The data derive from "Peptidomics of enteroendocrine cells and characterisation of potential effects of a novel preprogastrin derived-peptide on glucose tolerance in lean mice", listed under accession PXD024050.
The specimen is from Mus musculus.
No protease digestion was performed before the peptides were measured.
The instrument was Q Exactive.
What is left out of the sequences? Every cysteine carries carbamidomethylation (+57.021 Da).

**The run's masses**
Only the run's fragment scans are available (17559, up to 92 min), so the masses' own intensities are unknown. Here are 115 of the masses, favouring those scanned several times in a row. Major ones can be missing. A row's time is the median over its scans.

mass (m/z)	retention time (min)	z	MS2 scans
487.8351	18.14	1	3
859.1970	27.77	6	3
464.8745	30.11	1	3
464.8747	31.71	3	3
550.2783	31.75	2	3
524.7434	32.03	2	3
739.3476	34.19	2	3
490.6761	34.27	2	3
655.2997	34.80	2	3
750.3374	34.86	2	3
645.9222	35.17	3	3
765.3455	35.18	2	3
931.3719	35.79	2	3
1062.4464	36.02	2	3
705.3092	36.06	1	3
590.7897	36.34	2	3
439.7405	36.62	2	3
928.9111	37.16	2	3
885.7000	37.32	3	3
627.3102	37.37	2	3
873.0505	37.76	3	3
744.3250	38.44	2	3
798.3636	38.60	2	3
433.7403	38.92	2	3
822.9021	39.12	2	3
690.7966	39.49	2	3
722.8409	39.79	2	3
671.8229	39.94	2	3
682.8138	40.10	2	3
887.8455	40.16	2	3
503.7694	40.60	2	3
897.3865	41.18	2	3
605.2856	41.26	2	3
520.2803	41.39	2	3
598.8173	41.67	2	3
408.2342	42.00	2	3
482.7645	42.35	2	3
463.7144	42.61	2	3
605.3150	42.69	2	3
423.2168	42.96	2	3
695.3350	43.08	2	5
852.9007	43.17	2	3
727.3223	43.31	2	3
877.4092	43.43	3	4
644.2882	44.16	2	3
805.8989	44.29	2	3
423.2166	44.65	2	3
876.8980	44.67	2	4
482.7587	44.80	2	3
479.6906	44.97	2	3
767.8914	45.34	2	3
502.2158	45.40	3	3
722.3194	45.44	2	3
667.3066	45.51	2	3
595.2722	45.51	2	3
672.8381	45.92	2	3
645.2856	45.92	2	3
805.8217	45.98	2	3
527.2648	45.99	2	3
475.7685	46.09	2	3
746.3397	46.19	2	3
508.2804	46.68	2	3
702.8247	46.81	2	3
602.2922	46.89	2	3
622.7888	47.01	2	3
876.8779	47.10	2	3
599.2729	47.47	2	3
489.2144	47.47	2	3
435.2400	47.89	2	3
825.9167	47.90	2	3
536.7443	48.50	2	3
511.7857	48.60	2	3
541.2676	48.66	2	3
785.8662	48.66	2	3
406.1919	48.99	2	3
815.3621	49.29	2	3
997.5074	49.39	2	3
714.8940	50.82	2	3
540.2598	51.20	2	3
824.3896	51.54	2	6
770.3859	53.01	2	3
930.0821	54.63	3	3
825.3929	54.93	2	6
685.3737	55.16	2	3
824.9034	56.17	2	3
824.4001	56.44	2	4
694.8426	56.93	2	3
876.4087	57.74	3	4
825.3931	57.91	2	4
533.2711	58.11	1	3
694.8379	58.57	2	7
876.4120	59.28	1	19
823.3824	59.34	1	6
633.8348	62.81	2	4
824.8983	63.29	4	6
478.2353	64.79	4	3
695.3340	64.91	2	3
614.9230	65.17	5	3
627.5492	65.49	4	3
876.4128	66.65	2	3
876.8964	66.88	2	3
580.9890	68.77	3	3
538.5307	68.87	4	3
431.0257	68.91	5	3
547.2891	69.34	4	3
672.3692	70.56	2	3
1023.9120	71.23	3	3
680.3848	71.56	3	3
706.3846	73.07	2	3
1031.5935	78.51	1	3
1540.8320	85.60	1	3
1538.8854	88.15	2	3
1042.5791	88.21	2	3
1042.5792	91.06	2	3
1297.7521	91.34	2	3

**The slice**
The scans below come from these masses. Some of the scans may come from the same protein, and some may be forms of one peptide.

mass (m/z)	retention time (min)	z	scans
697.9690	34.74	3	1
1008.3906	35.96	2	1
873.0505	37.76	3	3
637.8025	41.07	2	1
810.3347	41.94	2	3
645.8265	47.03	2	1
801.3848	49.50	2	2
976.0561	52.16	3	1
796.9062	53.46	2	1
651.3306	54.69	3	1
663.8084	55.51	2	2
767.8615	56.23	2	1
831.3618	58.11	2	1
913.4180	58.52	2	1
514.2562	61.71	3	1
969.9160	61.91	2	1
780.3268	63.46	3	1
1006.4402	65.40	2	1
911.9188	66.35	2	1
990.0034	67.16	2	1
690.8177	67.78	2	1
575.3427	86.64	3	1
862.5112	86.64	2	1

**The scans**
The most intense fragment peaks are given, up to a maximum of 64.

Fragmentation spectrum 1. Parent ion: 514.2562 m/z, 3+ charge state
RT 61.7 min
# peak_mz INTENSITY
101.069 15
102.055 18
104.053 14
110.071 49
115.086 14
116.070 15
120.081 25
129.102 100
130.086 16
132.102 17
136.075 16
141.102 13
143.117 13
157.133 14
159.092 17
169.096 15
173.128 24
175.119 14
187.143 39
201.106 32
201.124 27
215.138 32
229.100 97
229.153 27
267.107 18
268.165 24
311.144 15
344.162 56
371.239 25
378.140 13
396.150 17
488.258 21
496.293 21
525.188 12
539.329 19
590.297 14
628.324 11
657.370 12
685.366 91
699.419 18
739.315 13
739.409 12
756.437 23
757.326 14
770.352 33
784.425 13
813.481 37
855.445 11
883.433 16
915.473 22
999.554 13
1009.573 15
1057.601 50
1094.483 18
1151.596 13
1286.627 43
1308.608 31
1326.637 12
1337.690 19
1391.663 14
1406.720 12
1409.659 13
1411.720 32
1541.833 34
Candidate peptides: {"TLREQGVEEHETL": "99%"}
Protein: Talin-1 (Tln1, P26039)
Ion assignments:
y1 +L: 132.102
y6: 757.326
y11: 1326.637
b2 +TL: 215.138
b3 +R: 371.239
b6 +EQG: 685.366
b7 +V: 784.425
b10²⁺ +EEH: 590.297
b11 +E: 1308.608
b12 +T: 1409.659
y6-H2O: 739.315
b12-H2O: 1391.663
a2: 187.143
a6: 657.370
a7: 756.437
internal EEH-H2O: 378.140
internal EEH: 396.150
internal EEHE: 525.188
imm. Q: 101.069
imm. E: 102.055
imm. H: 110.071

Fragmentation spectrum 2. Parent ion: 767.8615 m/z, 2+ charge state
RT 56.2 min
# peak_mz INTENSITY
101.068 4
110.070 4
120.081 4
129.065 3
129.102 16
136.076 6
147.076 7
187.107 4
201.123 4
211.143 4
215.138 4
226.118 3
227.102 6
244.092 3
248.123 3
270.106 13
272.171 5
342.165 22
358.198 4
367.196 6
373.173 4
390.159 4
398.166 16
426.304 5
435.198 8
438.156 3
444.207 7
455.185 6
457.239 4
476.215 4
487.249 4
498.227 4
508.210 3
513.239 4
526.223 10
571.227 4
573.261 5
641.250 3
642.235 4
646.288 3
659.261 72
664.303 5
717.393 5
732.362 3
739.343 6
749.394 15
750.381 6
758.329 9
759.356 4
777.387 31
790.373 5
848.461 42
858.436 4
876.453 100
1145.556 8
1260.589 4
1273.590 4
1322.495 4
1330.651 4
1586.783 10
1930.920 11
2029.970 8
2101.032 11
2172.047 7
Candidate peptides: {"RYDGATIVPGDQGAD": "99%"}
Protein: Coactosin-like protein (Cotl1, Q9CQI6)
Ion assignments:
y4: 390.159
y7 +PGD: 659.261
y8 +V: 758.329
b3 +RYD: 435.198
b6 +GAT: 664.303
b7 +I: 777.387
b8 +V: 876.453
b11 +PGD: 1145.556
y3-H2O: 244.092
y7-H2O: 641.250
y7-NH3: 642.235
b6-H2O: 646.288
a7: 749.394
a8: 848.461
internal GA: 129.065
internal TI: 215.138
internal PGD: 270.106
internal PGDQ: 398.166
internal PGDQG: 455.185
internal PGDQGA: 526.223
imm. Y: 136.076
Apparently also in the isolation window: KAAVSEQPQTTGGSQATTREPR, charge 3, m/z 767.40; its peaks: y2 272.171, y15 1586.783, y18 1930.920, y20 2101.032, y21 2172.047

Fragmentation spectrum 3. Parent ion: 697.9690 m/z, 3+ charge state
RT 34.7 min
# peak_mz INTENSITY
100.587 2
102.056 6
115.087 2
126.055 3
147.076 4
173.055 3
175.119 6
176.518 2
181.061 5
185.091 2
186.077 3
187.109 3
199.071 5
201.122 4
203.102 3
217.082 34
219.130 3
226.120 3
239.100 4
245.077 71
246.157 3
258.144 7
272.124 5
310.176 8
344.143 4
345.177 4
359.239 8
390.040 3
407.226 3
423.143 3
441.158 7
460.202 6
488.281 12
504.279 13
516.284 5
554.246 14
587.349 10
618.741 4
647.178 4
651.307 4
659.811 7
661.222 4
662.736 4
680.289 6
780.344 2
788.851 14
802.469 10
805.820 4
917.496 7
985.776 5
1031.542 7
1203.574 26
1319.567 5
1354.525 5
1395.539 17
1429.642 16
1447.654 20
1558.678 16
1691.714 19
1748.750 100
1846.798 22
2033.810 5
Candidate peptides: {"DEVGDEEDGDNDSKVELAR": "99%"}
Protein: Zinc finger protein 638 (Znf638, Q61464)
Ion assignments:
y1 +R: 175.119
y2 +A: 246.157
y3 +L: 359.239
y4 +E: 488.281
y5 +V: 587.349
y7 +SK: 802.469
y8 +D: 917.496
y9 +N: 1031.542
y9²⁺: 516.284
y11 +GD: 1203.574
y12²⁺ +D: 659.811
y13 +E: 1447.654
y14²⁺ +E: 788.851
y15 +D: 1691.714
y16 +G: 1748.750
b2 +DE: 245.077
b3 +V: 344.143
y12-NH3²⁺: 651.307
y13-H2O: 1429.642
y14-H2O: 1558.678
y14-NH3²⁺: 780.344
a2: 217.082
internal GD: 173.055
internal VGD: 272.124
imm. E: 102.056

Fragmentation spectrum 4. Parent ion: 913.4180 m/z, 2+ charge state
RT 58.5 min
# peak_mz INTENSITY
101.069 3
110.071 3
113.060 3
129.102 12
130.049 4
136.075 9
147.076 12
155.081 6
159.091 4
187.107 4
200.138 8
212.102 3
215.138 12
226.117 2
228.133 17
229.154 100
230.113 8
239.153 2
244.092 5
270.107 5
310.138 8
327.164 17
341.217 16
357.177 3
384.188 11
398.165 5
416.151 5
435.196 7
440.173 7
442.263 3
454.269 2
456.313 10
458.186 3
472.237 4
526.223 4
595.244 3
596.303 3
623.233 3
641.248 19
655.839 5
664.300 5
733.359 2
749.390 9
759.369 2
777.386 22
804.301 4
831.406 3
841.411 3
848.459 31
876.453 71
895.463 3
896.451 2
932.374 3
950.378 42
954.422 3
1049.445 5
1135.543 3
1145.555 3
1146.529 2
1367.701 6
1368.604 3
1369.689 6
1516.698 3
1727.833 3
Relative to scan 2, this peptide measures about 291.11 Da heavier. The peaks in common include scan 2's b3, b6, b7, b8 and b11. Shifted by that mass: scan 2's y7 to 950.378 (y9 here), y8 to 1049.445 (y10 here).
Candidate peptides: {"RYDGATIVPGDQGADYQ": "90%"}
Protein: Coactosin-like protein (Cotl1, Q9CQI6)
Ion assignments:
y1 +Q: 147.076
y2 +Y: 310.138
y9: 950.378
y10 +V: 1049.445
b3 +RYD: 435.196
b6 +GAT: 664.300
b7 +I: 777.386
b8 +V: 876.453
b11 +PGD: 1145.555
b15: 1516.698
y1-NH3: 130.049
y9-H2O: 932.374
b7-H2O: 759.369
a7: 749.390
a8: 848.459
internal GAT-H2O: 212.102
internal GAT: 230.113
internal DGA: 244.092
internal PGD: 270.107
internal PGDQ: 398.165
internal PGDQGA: 526.223
imm. Q: 101.069
imm. Y: 136.075

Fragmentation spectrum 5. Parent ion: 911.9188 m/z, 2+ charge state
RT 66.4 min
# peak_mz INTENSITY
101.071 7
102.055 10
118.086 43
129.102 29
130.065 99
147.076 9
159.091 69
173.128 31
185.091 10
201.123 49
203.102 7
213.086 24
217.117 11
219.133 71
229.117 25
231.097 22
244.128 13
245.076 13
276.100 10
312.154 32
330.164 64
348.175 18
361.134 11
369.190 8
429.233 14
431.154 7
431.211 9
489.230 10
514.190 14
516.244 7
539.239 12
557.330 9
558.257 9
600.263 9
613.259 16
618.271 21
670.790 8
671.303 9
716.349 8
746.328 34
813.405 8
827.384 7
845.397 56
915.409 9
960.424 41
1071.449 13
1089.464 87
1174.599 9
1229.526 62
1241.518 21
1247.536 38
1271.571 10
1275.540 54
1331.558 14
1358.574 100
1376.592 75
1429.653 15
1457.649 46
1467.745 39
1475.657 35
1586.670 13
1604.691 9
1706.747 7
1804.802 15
Candidate peptides: {"SSGEKEQVDEWTVETV": "99%"}
Protein: Caprin-1 (Caprin1, Q60865)
Ion assignments:
y1 +V: 118.086
y2 +T: 219.133
y3 +E: 348.175
b4: 361.134
b5 +K: 489.230
b6 +E: 618.271
b7 +Q: 746.328
b8 +V: 845.397
b9 +D: 960.424
b10 +E: 1089.464
b11 +W: 1275.540
b12 +T: 1376.592
b13 +V: 1475.657
b14 +E: 1604.691
y2-H2O: 201.123
y3-H2O: 330.164
y4-H2O: 429.233
b6-H2O: 600.263
b8-H2O: 827.384
b10-H2O: 1071.449
b12-H2O: 1358.574
b13-H2O: 1457.649
a2: 147.076
internal ET-CO: 203.102
internal ET-H2O: 213.086
internal VE: 229.117
internal ET: 231.097
internal DE: 245.076
internal DEW: 431.154
internal TVET: 431.211
internal EWTV: 516.244
imm. Q: 101.071
imm. E: 102.055
imm. W: 159.091

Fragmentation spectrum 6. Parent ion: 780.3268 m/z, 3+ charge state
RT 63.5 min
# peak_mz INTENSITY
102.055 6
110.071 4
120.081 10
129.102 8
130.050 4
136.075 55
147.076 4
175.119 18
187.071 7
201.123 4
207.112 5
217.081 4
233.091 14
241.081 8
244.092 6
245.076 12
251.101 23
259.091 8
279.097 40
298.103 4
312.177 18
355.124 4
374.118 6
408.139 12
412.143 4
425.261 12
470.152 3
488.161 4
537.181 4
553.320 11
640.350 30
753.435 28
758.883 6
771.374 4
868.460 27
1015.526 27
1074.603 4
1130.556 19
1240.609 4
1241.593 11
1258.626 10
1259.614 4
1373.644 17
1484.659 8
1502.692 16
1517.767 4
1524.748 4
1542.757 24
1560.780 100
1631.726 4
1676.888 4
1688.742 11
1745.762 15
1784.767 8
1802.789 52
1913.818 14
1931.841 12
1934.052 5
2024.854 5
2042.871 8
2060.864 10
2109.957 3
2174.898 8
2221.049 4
Candidate peptides: {"YDEEGGGEEDQDFDLSQLHR": "99%"}
Protein: Cadherin-1 (Cdh1, P09803)
Ion assignments:
y1 +R: 175.119
y2 +H: 312.177
y3 +L: 425.261
y4 +Q: 553.320
y5 +S: 640.350
y6 +L: 753.435
y7 +D: 868.460
y8 +F: 1015.526
y9 +D: 1130.556
y11 +DQ: 1373.644
y12 +E: 1502.692
y13 +E: 1631.726
y14 +G: 1688.742
y15 +G: 1745.762
y16 +G: 1802.789
y17 +E: 1931.841
y18 +E: 2060.864
b2 +YD: 279.097
b3 +E: 408.139
b4 +E: 537.181
y10-H2O: 1240.609
y10-NH3: 1241.593
y12-H2O: 1484.659
y16-H2O: 1784.767
y17-H2O: 1913.818
y18-H2O: 2042.871
a2: 251.101
internal EG: 187.071
internal LS: 201.123
internal DE-CO: 217.081
internal EE-H2O: 241.081
internal DQ: 244.092
internal DE: 245.076
internal EE: 259.091
internal DEE: 374.118
internal EDQD: 488.161
imm. E: 102.055
imm. H: 110.071
imm. F: 120.081
imm. Y: 136.075

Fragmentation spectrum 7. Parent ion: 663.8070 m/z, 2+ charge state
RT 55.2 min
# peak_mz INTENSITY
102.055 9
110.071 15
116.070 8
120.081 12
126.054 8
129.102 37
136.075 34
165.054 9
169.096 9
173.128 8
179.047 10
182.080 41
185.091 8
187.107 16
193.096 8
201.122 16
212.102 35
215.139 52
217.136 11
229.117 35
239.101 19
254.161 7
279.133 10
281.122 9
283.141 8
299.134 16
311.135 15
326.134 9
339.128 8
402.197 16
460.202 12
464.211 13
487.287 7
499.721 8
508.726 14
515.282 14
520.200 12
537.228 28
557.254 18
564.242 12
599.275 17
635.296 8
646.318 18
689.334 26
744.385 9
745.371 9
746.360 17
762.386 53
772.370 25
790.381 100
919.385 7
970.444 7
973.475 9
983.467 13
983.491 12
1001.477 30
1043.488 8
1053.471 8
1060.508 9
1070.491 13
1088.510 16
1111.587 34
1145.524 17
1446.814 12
Candidate peptides: {"RPSFSNTPNSGY": "99%"}
Protein: Caprin-1 (Caprin1, Q60865)
Ion assignments:
y1 +Y: 182.080
y2 +G: 239.101
y3 +S: 326.134
y5 +PN: 537.228
b2 +RP: 254.161
b6: 689.334
b7 +T: 790.381
b9 +PN: 1001.477
b10 +S: 1088.510
b11 +G: 1145.524
y5-NH3: 520.200
b7-H2O: 772.370
b9-H2O: 983.467
b10-H2O: 1070.491
a7: 762.386
a9: 973.475
a10: 1060.508
internal PNS-H2O: 281.122
internal PNS: 299.134
imm. F: 120.081
imm. Y: 136.075

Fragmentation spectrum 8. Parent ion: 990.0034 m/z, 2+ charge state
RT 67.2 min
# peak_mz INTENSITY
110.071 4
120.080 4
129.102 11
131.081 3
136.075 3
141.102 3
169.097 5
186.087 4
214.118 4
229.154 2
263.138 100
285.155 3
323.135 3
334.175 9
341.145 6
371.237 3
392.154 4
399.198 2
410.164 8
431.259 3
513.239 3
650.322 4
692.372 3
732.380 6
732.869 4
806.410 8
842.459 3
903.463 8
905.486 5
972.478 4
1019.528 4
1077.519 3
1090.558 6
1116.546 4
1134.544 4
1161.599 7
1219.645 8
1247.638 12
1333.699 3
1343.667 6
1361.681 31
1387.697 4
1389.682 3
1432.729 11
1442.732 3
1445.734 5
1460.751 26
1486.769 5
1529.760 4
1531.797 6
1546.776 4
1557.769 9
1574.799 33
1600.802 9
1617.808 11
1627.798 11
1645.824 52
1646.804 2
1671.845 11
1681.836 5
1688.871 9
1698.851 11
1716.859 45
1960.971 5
Candidate peptides: {"(pyro)-QAGTSKPLHSSGINVNAAPF": "99%"}
Protein: Caprin-1 (Caprin1, Q60865)
Ion assignments:
y2 +PF: 263.138
y3 +A: 334.175
b4: 341.145
b9: 903.463
b11 +SS: 1077.519
b12 +G: 1134.544
b13 +I: 1247.638
b14 +N: 1361.681
b15 +V: 1460.751
b16 +N: 1574.799
b17 +A: 1645.824
b18 +A: 1716.859
b4-H2O: 323.135
b5-H2O: 410.164
b10-H2O: 972.478
b12-H2O: 1116.546
b14-H2O: 1343.667
b15-H2O: 1442.732
b16-NH3: 1557.769
b17-H2O: 1627.798
b18-H2O: 1698.851
a13: 1219.645
a18: 1688.871
internal AP-CO: 141.102
internal AP: 169.097
internal NA: 186.087
internal NV: 214.118
internal GIN: 285.155
internal NVNA: 399.198
imm. H: 110.071
imm. F: 120.080

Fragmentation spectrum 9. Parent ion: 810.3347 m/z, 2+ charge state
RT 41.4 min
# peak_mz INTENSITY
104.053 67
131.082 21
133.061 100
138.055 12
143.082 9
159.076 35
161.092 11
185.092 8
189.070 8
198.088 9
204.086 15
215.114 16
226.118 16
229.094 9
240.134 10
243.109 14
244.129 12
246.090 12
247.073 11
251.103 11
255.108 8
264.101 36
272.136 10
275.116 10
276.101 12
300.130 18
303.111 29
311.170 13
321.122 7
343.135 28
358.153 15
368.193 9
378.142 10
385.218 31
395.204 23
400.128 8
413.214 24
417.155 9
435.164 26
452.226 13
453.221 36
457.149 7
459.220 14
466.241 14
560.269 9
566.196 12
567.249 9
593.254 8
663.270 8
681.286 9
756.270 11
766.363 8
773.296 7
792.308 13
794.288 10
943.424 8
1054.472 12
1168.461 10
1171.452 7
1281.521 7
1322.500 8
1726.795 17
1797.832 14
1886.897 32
Candidate peptides: {"GGGAGLGNNQGGNMGGGMN": "99%"}
Protein: TAR DNA-binding protein 43 (Tardbp, Q921F2)
Ion assignments:
y1 +N: 133.061
y2 +M: 264.101
y3 +G: 321.122
y4 +G: 378.142
y5 +G: 435.164
y9: 794.288
b4: 243.109
b5 +G: 300.130
b6 +L: 413.214
b13: 1054.472
y2-H2O: 246.090
y2-NH3: 247.073
y3-H2O: 303.111
b6-H2O: 395.204
b7-H2O: 452.226
b8-NH3: 567.249
a4: 215.114
a5: 272.136
a6: 385.218
internal MG: 189.070
internal NN: 229.094
imm. M: 104.053

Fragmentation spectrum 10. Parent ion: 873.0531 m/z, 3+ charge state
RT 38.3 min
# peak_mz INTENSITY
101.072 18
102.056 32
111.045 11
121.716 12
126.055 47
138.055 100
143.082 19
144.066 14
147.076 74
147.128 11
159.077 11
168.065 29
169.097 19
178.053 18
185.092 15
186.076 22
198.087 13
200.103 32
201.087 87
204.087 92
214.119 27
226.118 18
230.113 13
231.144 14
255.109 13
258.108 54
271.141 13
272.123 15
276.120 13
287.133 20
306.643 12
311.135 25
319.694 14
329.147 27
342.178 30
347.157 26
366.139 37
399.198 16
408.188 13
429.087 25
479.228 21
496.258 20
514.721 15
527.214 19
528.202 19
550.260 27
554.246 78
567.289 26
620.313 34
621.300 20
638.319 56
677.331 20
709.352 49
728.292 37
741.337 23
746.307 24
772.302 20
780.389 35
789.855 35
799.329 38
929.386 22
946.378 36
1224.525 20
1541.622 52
Candidate peptides: unknown

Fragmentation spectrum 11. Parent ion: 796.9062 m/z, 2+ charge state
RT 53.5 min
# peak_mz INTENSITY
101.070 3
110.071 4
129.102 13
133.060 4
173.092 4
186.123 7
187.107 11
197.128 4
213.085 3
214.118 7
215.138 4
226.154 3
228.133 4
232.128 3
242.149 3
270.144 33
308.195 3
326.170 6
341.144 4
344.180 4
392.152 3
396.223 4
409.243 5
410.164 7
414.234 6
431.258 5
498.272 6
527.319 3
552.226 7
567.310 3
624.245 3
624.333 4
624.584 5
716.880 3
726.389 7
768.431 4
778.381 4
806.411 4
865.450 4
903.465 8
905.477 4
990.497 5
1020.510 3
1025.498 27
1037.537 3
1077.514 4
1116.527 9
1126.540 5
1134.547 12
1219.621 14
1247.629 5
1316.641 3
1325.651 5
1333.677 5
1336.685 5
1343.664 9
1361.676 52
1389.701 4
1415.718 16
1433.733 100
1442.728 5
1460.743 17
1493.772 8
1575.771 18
Relative to scan 8, the neutral mass is about 386.19 Da lighter. Recurring here: that scan's b4, b9, b12, b13, b14 and b15.
Candidate peptides: {"(pyro)-QAGTSKPLHSSGINVN": "99%"}
Protein: Caprin-1 (Caprin1, Q60865)
Ion assignments:
y1 +N: 133.060
y2 +V: 232.128
y10: 1037.537
b4: 341.144
b9: 903.465
b10 +S: 990.497
b12 +SG: 1134.547
b13 +I: 1247.629
b14 +N: 1361.676
b15 +V: 1460.743
y2-H2O: 214.118
y10-NH3: 1020.510
y13-NH3: 1336.685
b5-H2O: 410.164
b14-H2O: 1343.664
b15-H2O: 1442.728
a14: 1333.677
internal TSKP: 414.234
imm. Q: 101.070
imm. H: 110.071

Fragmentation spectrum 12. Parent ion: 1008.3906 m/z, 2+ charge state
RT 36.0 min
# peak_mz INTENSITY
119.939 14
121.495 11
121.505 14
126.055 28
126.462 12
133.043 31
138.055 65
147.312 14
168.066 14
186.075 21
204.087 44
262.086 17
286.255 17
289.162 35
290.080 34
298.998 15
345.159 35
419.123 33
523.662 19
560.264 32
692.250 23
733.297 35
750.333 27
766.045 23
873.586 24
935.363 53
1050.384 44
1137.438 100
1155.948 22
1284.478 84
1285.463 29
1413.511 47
Candidate peptides: {"IACEEEFSDSDEEGEGGR": "90%"}
Protein: Histone deacetylase 1 (Hdac1, O09106)
Ion assignments:
y3 +GGR: 289.162
y7: 733.297
y9 +SD: 935.363
y10 +D: 1050.384
y11 +S: 1137.438
y12 +F: 1284.478
y13 +E: 1413.511
b3 +IAC: 345.159
internal CEE: 419.123
imm. C(cam): 133.043

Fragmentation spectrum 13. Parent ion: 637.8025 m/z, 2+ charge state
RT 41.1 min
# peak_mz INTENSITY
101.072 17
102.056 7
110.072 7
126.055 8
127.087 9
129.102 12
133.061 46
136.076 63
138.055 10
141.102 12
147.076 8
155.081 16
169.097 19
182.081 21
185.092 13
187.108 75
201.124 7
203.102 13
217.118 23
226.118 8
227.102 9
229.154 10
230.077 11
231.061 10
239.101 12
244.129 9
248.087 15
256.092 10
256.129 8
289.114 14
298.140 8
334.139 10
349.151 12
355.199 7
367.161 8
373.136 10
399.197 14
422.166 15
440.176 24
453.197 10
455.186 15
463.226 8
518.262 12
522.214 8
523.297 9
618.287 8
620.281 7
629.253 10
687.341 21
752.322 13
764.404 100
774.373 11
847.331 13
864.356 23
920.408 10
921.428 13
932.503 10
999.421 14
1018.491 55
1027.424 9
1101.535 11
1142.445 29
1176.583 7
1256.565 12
Candidate peptides: {"PAGGGDPEAPAPAPA": "90%"}
Protein: Putative adenosylhomocysteinase 3 (Ahcyl2, Q68FL4)
Ion assignments:
y2 +PA: 187.108
y4 +PA: 355.199
y6 +PA: 523.297
b2 +PA: 169.097
b3 +G: 226.118
b6 +GGD: 455.186
b9 +PEA: 752.322
b11 +PA: 920.408
a2: 141.102
imm. E: 102.056

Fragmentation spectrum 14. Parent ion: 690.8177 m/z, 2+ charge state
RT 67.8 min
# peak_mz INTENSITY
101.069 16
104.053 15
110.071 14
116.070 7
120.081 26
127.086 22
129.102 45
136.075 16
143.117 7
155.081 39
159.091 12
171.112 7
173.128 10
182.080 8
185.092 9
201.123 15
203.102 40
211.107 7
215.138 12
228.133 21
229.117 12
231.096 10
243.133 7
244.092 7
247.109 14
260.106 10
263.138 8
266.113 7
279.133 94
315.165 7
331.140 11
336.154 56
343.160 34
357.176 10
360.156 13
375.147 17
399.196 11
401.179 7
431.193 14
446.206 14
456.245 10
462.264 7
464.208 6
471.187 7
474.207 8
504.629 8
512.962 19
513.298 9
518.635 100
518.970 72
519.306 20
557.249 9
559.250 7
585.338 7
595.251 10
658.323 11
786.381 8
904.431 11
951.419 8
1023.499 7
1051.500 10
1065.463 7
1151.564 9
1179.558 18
Candidate peptides: {"VQDLMAQMQGPY": "99%"}
Protein: Caprin-1 (Caprin1, Q60865)
Ion assignments:
y1 +Y: 182.080
y2 +P: 279.133
y3 +G: 336.154
y4 +Q: 464.208
y5 +M: 595.251
b2 +VQ: 228.133
b3 +D: 343.160
b4 +L: 456.245
b6 +MA: 658.323
b7 +Q: 786.381
b2-NH3: 211.107
a3: 315.165
internal MAQ: 331.140
internal QDL: 357.176
internal DLM: 360.156
internal DLMA: 431.193
imm. M: 104.053
imm. Y: 136.075

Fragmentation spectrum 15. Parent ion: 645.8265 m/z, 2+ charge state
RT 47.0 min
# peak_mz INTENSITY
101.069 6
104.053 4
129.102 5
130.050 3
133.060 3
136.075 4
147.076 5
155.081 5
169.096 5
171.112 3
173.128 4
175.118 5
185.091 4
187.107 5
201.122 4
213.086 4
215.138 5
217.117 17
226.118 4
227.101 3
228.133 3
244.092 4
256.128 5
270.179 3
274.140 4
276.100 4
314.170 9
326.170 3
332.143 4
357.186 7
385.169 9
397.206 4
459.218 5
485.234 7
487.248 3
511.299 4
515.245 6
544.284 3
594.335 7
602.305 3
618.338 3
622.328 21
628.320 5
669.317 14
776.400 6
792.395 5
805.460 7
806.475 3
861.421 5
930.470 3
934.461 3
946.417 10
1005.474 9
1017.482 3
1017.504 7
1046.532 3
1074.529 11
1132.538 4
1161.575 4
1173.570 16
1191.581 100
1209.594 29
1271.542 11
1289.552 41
Candidate peptides: {"AERPPAPGPGSGPT": "90%"}
Protein: Putative adenosylhomocysteinase 3 (Ahcyl2, Q68FL4)
Ion assignments:
y2 +PT: 217.117
y3 +G: 274.140
y6 +PGS: 515.245
y8 +PG: 669.317
y11 +PPA: 934.461
b3 +AER: 357.186
b6 +PPA: 622.328
b8 +PG: 776.400
b10 +PG: 930.470
b11 +S: 1017.504
b12 +G: 1074.529
y3-H2O: 256.128
a6: 594.335
a12: 1046.532
internal APG: 226.118

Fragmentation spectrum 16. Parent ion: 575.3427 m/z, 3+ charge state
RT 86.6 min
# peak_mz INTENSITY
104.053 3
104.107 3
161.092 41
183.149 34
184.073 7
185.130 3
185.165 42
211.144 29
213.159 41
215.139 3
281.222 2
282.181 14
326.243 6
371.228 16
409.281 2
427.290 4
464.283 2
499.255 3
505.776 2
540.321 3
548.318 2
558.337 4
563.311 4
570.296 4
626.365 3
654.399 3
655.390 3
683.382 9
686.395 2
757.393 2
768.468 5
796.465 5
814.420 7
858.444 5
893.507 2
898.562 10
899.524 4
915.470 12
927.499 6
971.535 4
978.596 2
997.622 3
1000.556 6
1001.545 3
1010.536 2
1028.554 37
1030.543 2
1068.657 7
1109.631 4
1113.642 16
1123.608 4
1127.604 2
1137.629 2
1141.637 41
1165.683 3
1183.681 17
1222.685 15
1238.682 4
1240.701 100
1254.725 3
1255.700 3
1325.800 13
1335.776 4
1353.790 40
Candidate peptides: {"VLLTMIARVADGLPLAA": "99%"}
Protein: Vesicle-trafficking protein SEC22b (Sec22b, O08547)
Ion assignments:
y2 +AA: 161.092
y4 +PL: 371.228
b2 +VL: 213.159
b3 +L: 326.243
b4 +T: 427.290
b5 +M: 558.337
b9: 997.622
b10 +A: 1068.657
b11 +D: 1183.681
b12 +G: 1240.701
b13 +L: 1353.790
b4-H2O: 409.281
b5-H2O: 540.321
b11-H2O: 1165.683
b12-H2O: 1222.685
b13-H2O: 1335.776
a2: 185.165
a13: 1325.800
internal LP-CO: 183.149
internal IA: 185.130
internal LP: 211.144
internal LT: 215.139
internal PLA: 282.181
imm. M: 104.053

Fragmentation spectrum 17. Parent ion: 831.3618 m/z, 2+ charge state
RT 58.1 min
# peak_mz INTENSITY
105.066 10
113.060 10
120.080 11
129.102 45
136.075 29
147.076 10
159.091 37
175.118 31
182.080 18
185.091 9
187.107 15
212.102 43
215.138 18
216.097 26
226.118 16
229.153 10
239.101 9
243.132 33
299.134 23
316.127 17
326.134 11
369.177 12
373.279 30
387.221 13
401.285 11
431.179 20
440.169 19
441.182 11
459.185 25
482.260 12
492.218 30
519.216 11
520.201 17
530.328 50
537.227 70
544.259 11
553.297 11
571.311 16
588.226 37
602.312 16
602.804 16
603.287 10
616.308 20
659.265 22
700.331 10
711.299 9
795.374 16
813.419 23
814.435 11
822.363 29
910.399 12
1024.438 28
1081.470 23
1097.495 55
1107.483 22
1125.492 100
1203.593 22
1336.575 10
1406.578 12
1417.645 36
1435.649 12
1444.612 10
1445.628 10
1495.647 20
Against scan 7, the neutral mass is about 335.11 Da heavier. The peaks in common include that scan's y1, y2, y3 and y5. Shifted by that mass: scan 7's b6 to 1024.438 (b9 here), b7 to 1125.492 (b10 here), b9 to 1336.575 (b12 here).
Candidate peptides: {"DGYRPSFSNTPNSGY": "99%"}
Protein: Caprin-1 (Caprin1, Q60865)
Ion assignments:
y1 +Y: 182.080
y2 +G: 239.101
y3 +S: 326.134
y4 +N: 440.169
y5 +P: 537.227
b4: 492.218
b8: 910.399
b9 +N: 1024.438
b10 +T: 1125.492
b12 +PN: 1336.575
y5-H2O: 519.216
y5-NH3: 520.201
b6-NH3: 659.265
b10-H2O: 1107.483
b13-NH3: 1406.578
a10: 1097.495
parent-H2O²⁺: 822.363
internal PNS: 299.134
imm. F: 120.080
imm. Y: 136.075

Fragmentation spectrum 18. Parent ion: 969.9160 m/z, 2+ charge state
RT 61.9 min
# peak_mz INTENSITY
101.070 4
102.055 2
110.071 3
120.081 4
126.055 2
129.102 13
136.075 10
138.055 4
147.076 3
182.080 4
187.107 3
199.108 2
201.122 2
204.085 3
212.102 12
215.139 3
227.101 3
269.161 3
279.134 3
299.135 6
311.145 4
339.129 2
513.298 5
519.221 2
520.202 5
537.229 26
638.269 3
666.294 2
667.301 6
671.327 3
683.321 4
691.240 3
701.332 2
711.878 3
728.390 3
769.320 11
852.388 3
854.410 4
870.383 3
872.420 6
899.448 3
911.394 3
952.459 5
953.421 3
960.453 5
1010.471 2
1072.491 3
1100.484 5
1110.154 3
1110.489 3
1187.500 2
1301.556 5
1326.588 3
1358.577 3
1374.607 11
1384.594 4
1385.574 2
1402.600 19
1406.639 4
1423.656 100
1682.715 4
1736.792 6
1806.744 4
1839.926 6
Relative to scan 17, this peptide measures about 277.11 Da heavier. Shared peaks include scan 17's y1 and y5. Moved by the same mass: scan 17's b4 to 769.320 (b7 here), b8 to 1187.500 (b11 here), b9 to 1301.556 (b12 here), b10 to 1402.600 (b13 here).
Candidate peptides: {"GGYDGYRPSFSNTPNSGY": "90%"}
Protein: Caprin-1 (Caprin1, Q60865)
Ion assignments:
y1 +Y: 182.080
y5: 537.229
y6 +T: 638.269
y12: 1326.588
b7: 769.320
b9 +PS: 953.421
b10 +F: 1100.484
b11 +S: 1187.500
b12 +N: 1301.556
b13 +T: 1402.600
y5-H2O: 519.221
y5-NH3: 520.202
y16-H2O: 1806.744
b13-H2O: 1384.594
b13-NH3: 1385.574
b16-H2O: 1682.715
b17-H2O²⁺: 870.383
a13: 1374.607
internal PNS: 299.135
imm. F: 120.081
imm. Y: 136.075

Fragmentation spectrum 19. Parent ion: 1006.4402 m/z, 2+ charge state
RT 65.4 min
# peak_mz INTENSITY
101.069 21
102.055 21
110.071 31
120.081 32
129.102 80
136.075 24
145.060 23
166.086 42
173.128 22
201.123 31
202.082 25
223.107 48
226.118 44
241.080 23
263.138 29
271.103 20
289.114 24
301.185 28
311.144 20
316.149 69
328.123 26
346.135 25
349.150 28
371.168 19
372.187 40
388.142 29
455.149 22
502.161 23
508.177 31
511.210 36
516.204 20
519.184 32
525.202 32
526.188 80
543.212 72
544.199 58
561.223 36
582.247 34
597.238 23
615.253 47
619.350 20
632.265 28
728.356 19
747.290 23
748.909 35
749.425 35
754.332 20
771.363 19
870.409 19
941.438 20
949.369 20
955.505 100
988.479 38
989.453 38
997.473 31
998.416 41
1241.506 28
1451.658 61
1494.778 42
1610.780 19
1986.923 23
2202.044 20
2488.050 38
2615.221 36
Candidate peptides: {"SGSNSGAPLGWGSASNAGSGSGF": "90%"}
Protein: TAR DNA-binding protein 43 (Tardbp, Q921F2)
Ion assignments:
y1 +F: 166.086
y2 +G: 223.107
y6: 511.210
y7 +A: 582.247
y12: 998.416
y14 +GW: 1241.506
y16 +PL: 1451.658
b2 +SG: 145.060
b4 +SN: 346.135
b7 +SGA: 561.223
b9 +PL: 771.363
y4-H2O: 349.150
b4-H2O: 328.123
b7-H2O: 543.212
b7-NH3: 544.199
b9-NH3: 754.332
internal GSG: 202.082
internal GAP: 226.118
internal SNS-H2O: 271.103
internal SNS: 289.114
imm. F: 120.081

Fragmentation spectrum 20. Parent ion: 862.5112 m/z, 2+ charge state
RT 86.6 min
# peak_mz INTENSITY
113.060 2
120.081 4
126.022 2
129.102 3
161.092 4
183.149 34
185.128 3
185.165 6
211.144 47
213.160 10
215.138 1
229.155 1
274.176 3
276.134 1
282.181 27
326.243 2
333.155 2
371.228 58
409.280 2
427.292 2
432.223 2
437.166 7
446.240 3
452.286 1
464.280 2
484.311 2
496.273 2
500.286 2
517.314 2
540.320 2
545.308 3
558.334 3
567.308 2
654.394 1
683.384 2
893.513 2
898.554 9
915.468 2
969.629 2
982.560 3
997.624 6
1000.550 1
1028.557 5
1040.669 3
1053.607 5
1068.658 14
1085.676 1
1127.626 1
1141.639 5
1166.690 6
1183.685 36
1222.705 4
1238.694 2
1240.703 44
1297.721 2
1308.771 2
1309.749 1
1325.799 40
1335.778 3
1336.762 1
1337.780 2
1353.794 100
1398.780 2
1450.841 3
The same neutral mass as scan 16, at another charge and at about the same time. The peaks in common include that scan's b5, b9, b10, b11, b12, b13, y2 and y4.
Candidate peptides: {"VLLTMIARVADGLPLAA": "99%"}
Protein: Vesicle-trafficking protein SEC22b (Sec22b, O08547)
Ion assignments:
y2 +AA: 161.092
y3 +L: 274.176
y4 +P: 371.228
y5 +L: 484.311
y10: 982.560
y11 +A: 1053.607
y12 +I: 1166.690
y13 +M: 1297.721
y14 +T: 1398.780
b2 +VL: 213.160
b3 +L: 326.243
b4 +T: 427.292
b5 +M: 558.334
b8 +IAR: 898.554
b9 +V: 997.624
b10 +A: 1068.658
b11 +D: 1183.685
b12 +G: 1240.703
b13 +L: 1353.794
b14 +P: 1450.841
b4-H2O: 409.280
b5-H2O: 540.320
b12-H2O: 1222.705
b13-H2O: 1335.778
b13-NH3: 1336.762
a2: 185.165
a9: 969.629
a10: 1040.669
a13: 1325.799
internal LP-CO: 183.149
internal IA: 185.128
internal LP: 211.144
internal LT: 215.138
internal PLA: 282.181

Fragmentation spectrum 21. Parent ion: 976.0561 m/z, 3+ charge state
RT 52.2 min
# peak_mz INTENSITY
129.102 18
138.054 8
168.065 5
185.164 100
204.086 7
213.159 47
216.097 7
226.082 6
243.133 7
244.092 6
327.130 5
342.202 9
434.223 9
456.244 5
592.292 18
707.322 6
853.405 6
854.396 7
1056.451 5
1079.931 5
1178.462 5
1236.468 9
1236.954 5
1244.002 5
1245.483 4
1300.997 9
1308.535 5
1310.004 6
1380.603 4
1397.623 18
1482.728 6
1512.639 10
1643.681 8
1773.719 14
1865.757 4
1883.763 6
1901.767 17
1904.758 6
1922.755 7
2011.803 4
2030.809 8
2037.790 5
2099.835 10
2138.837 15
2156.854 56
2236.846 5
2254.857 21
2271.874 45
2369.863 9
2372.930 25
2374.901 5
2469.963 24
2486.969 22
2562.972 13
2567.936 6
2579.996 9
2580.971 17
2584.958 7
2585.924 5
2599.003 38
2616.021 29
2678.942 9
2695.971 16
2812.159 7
Candidate peptides: unknown

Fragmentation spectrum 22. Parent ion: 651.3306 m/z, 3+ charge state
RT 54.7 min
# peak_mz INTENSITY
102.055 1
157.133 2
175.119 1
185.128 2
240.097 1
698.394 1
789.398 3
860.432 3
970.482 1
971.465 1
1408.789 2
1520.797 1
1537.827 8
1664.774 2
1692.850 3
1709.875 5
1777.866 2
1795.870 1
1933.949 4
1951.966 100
Candidate peptides: {"(ac)-AEGDEAARRQQPQQGLR": "90%"}
Protein: Atlastin-2 (Atl2, Q6PA06)
Ion assignments:
y1 +R: 175.119
y6: 698.394
y12: 1408.789
y13 +E: 1537.827
y15 +GD: 1709.875
b15: 1664.774
b16 +L: 1777.866
y13-NH3: 1520.797
y15-NH3: 1692.850
parent: 1951.966
imm. E: 102.055

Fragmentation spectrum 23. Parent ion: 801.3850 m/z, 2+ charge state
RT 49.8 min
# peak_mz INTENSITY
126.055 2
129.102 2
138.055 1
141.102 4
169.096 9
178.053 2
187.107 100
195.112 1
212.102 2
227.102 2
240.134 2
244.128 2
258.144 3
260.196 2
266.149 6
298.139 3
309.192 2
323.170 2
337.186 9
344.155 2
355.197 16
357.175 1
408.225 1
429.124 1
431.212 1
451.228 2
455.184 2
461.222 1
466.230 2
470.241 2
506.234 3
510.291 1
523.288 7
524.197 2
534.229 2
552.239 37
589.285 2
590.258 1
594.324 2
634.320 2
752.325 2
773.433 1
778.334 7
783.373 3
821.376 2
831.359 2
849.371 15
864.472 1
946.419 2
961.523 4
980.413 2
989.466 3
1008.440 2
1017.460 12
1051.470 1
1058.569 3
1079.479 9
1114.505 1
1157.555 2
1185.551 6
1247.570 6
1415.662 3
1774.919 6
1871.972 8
Relative to scan 13, the neutral mass is about 327.16 Da heavier. Recurring here: that scan's y2, y4 and y6. Shifted by that mass: scan 13's b9 to 1079.479 (b12 here), b11 to 1247.570 (b14 here).
Candidate peptides: {"MVPPAGGGDPEAPAPAPA": "90%"}
Protein: Putative adenosylhomocysteinase 3 (Ahcyl2, Q68FL4)
Ion assignments:
y2 +PA: 187.107
y3 +A: 258.144
y4 +P: 355.197
y6 +PA: 523.288
y7 +A: 594.324
b11: 1008.440
b12 +A: 1079.479
b14 +PA: 1247.570
b16 +PA: 1415.662
y2-H2O: 169.096
y3-H2O: 240.134
y4-H2O: 337.186
internal PP: 195.112
internal PE: 227.102
internal PPA: 266.149
internal PEA: 298.139
internal PPAG: 323.170
internal PAGGGD: 455.184
internal PEAPA: 466.230

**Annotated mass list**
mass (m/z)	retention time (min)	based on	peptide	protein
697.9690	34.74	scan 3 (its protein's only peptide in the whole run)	DEVGDEEDGDNDSKVELAR	Znf638 (rests on one peptide)
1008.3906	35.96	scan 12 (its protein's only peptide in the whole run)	IACEEEFSDSDEEGEGGR	Hdac1 (rests on one peptide)
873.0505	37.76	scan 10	unknown	-
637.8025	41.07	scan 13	PAGGGDPEAPAPAPA	Ahcyl2
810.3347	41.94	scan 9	GGGAGLGNNQGGNMGGGMN	Tardbp
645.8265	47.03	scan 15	AERPPAPGPGSGPT	Ahcyl2
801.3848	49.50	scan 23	MVPPAGGGDPEAPAPAPA	Ahcyl2
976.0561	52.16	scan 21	unknown	-
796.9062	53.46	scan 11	(pyro)-QAGTSKPLHSSGINVN	Caprin1
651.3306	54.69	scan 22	(ac)-AEGDEAARRQQPQQGLR	Atl2
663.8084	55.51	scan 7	RPSFSNTPNSGY	Caprin1
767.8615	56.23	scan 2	RYDGATIVPGDQGAD	Cotl1
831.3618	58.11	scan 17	DGYRPSFSNTPNSGY	Caprin1
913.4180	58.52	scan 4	RYDGATIVPGDQGADYQ	Cotl1
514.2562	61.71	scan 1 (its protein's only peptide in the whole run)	TLREQGVEEHETL	Tln1 (rests on one peptide)
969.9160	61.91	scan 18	GGYDGYRPSFSNTPNSGY	Caprin1
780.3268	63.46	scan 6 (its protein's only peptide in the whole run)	YDEEGGGEEDQDFDLSQLHR	Cdh1 (rests on one peptide)
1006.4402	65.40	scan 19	SGSNSGAPLGWGSASNAGSGSGF	Tardbp
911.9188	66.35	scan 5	SSGEKEQVDEWTVETV	Caprin1
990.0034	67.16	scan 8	(pyro)-QAGTSKPLHSSGINVNAAPF	Caprin1
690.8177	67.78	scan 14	VQDLMAQMQGPY	Caprin1
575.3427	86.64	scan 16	VLLTMIARVADGLPLAA	Sec22b
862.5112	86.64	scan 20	VLLTMIARVADGLPLAA	Sec22b

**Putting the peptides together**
- Scans 2 and 4: 2 peptides of Coactosin-like protein (Cotl1, Q9CQI6). These scans cover residues 30-46 of its 142 residues.
- Scans 5, 7, 8, 11, 14, 17 and 18: 7 peptides of Caprin-1 (Caprin1, Q60865). These scans cover residues 304-319, 357-368, 492-511 and 632-649 of its 707 residues.
- Scans 9 and 19: 2 peptides of TAR DNA-binding protein 43 (Tardbp, Q921F2). These scans cover residues 294-312 and 375-397 of its 414 residues.
- Scans 13, 15 and 23: 3 peptides of Putative adenosylhomocysteinase 3 (Ahcyl2, Q68FL4). These scans cover residues 41-72 of its 613 residues.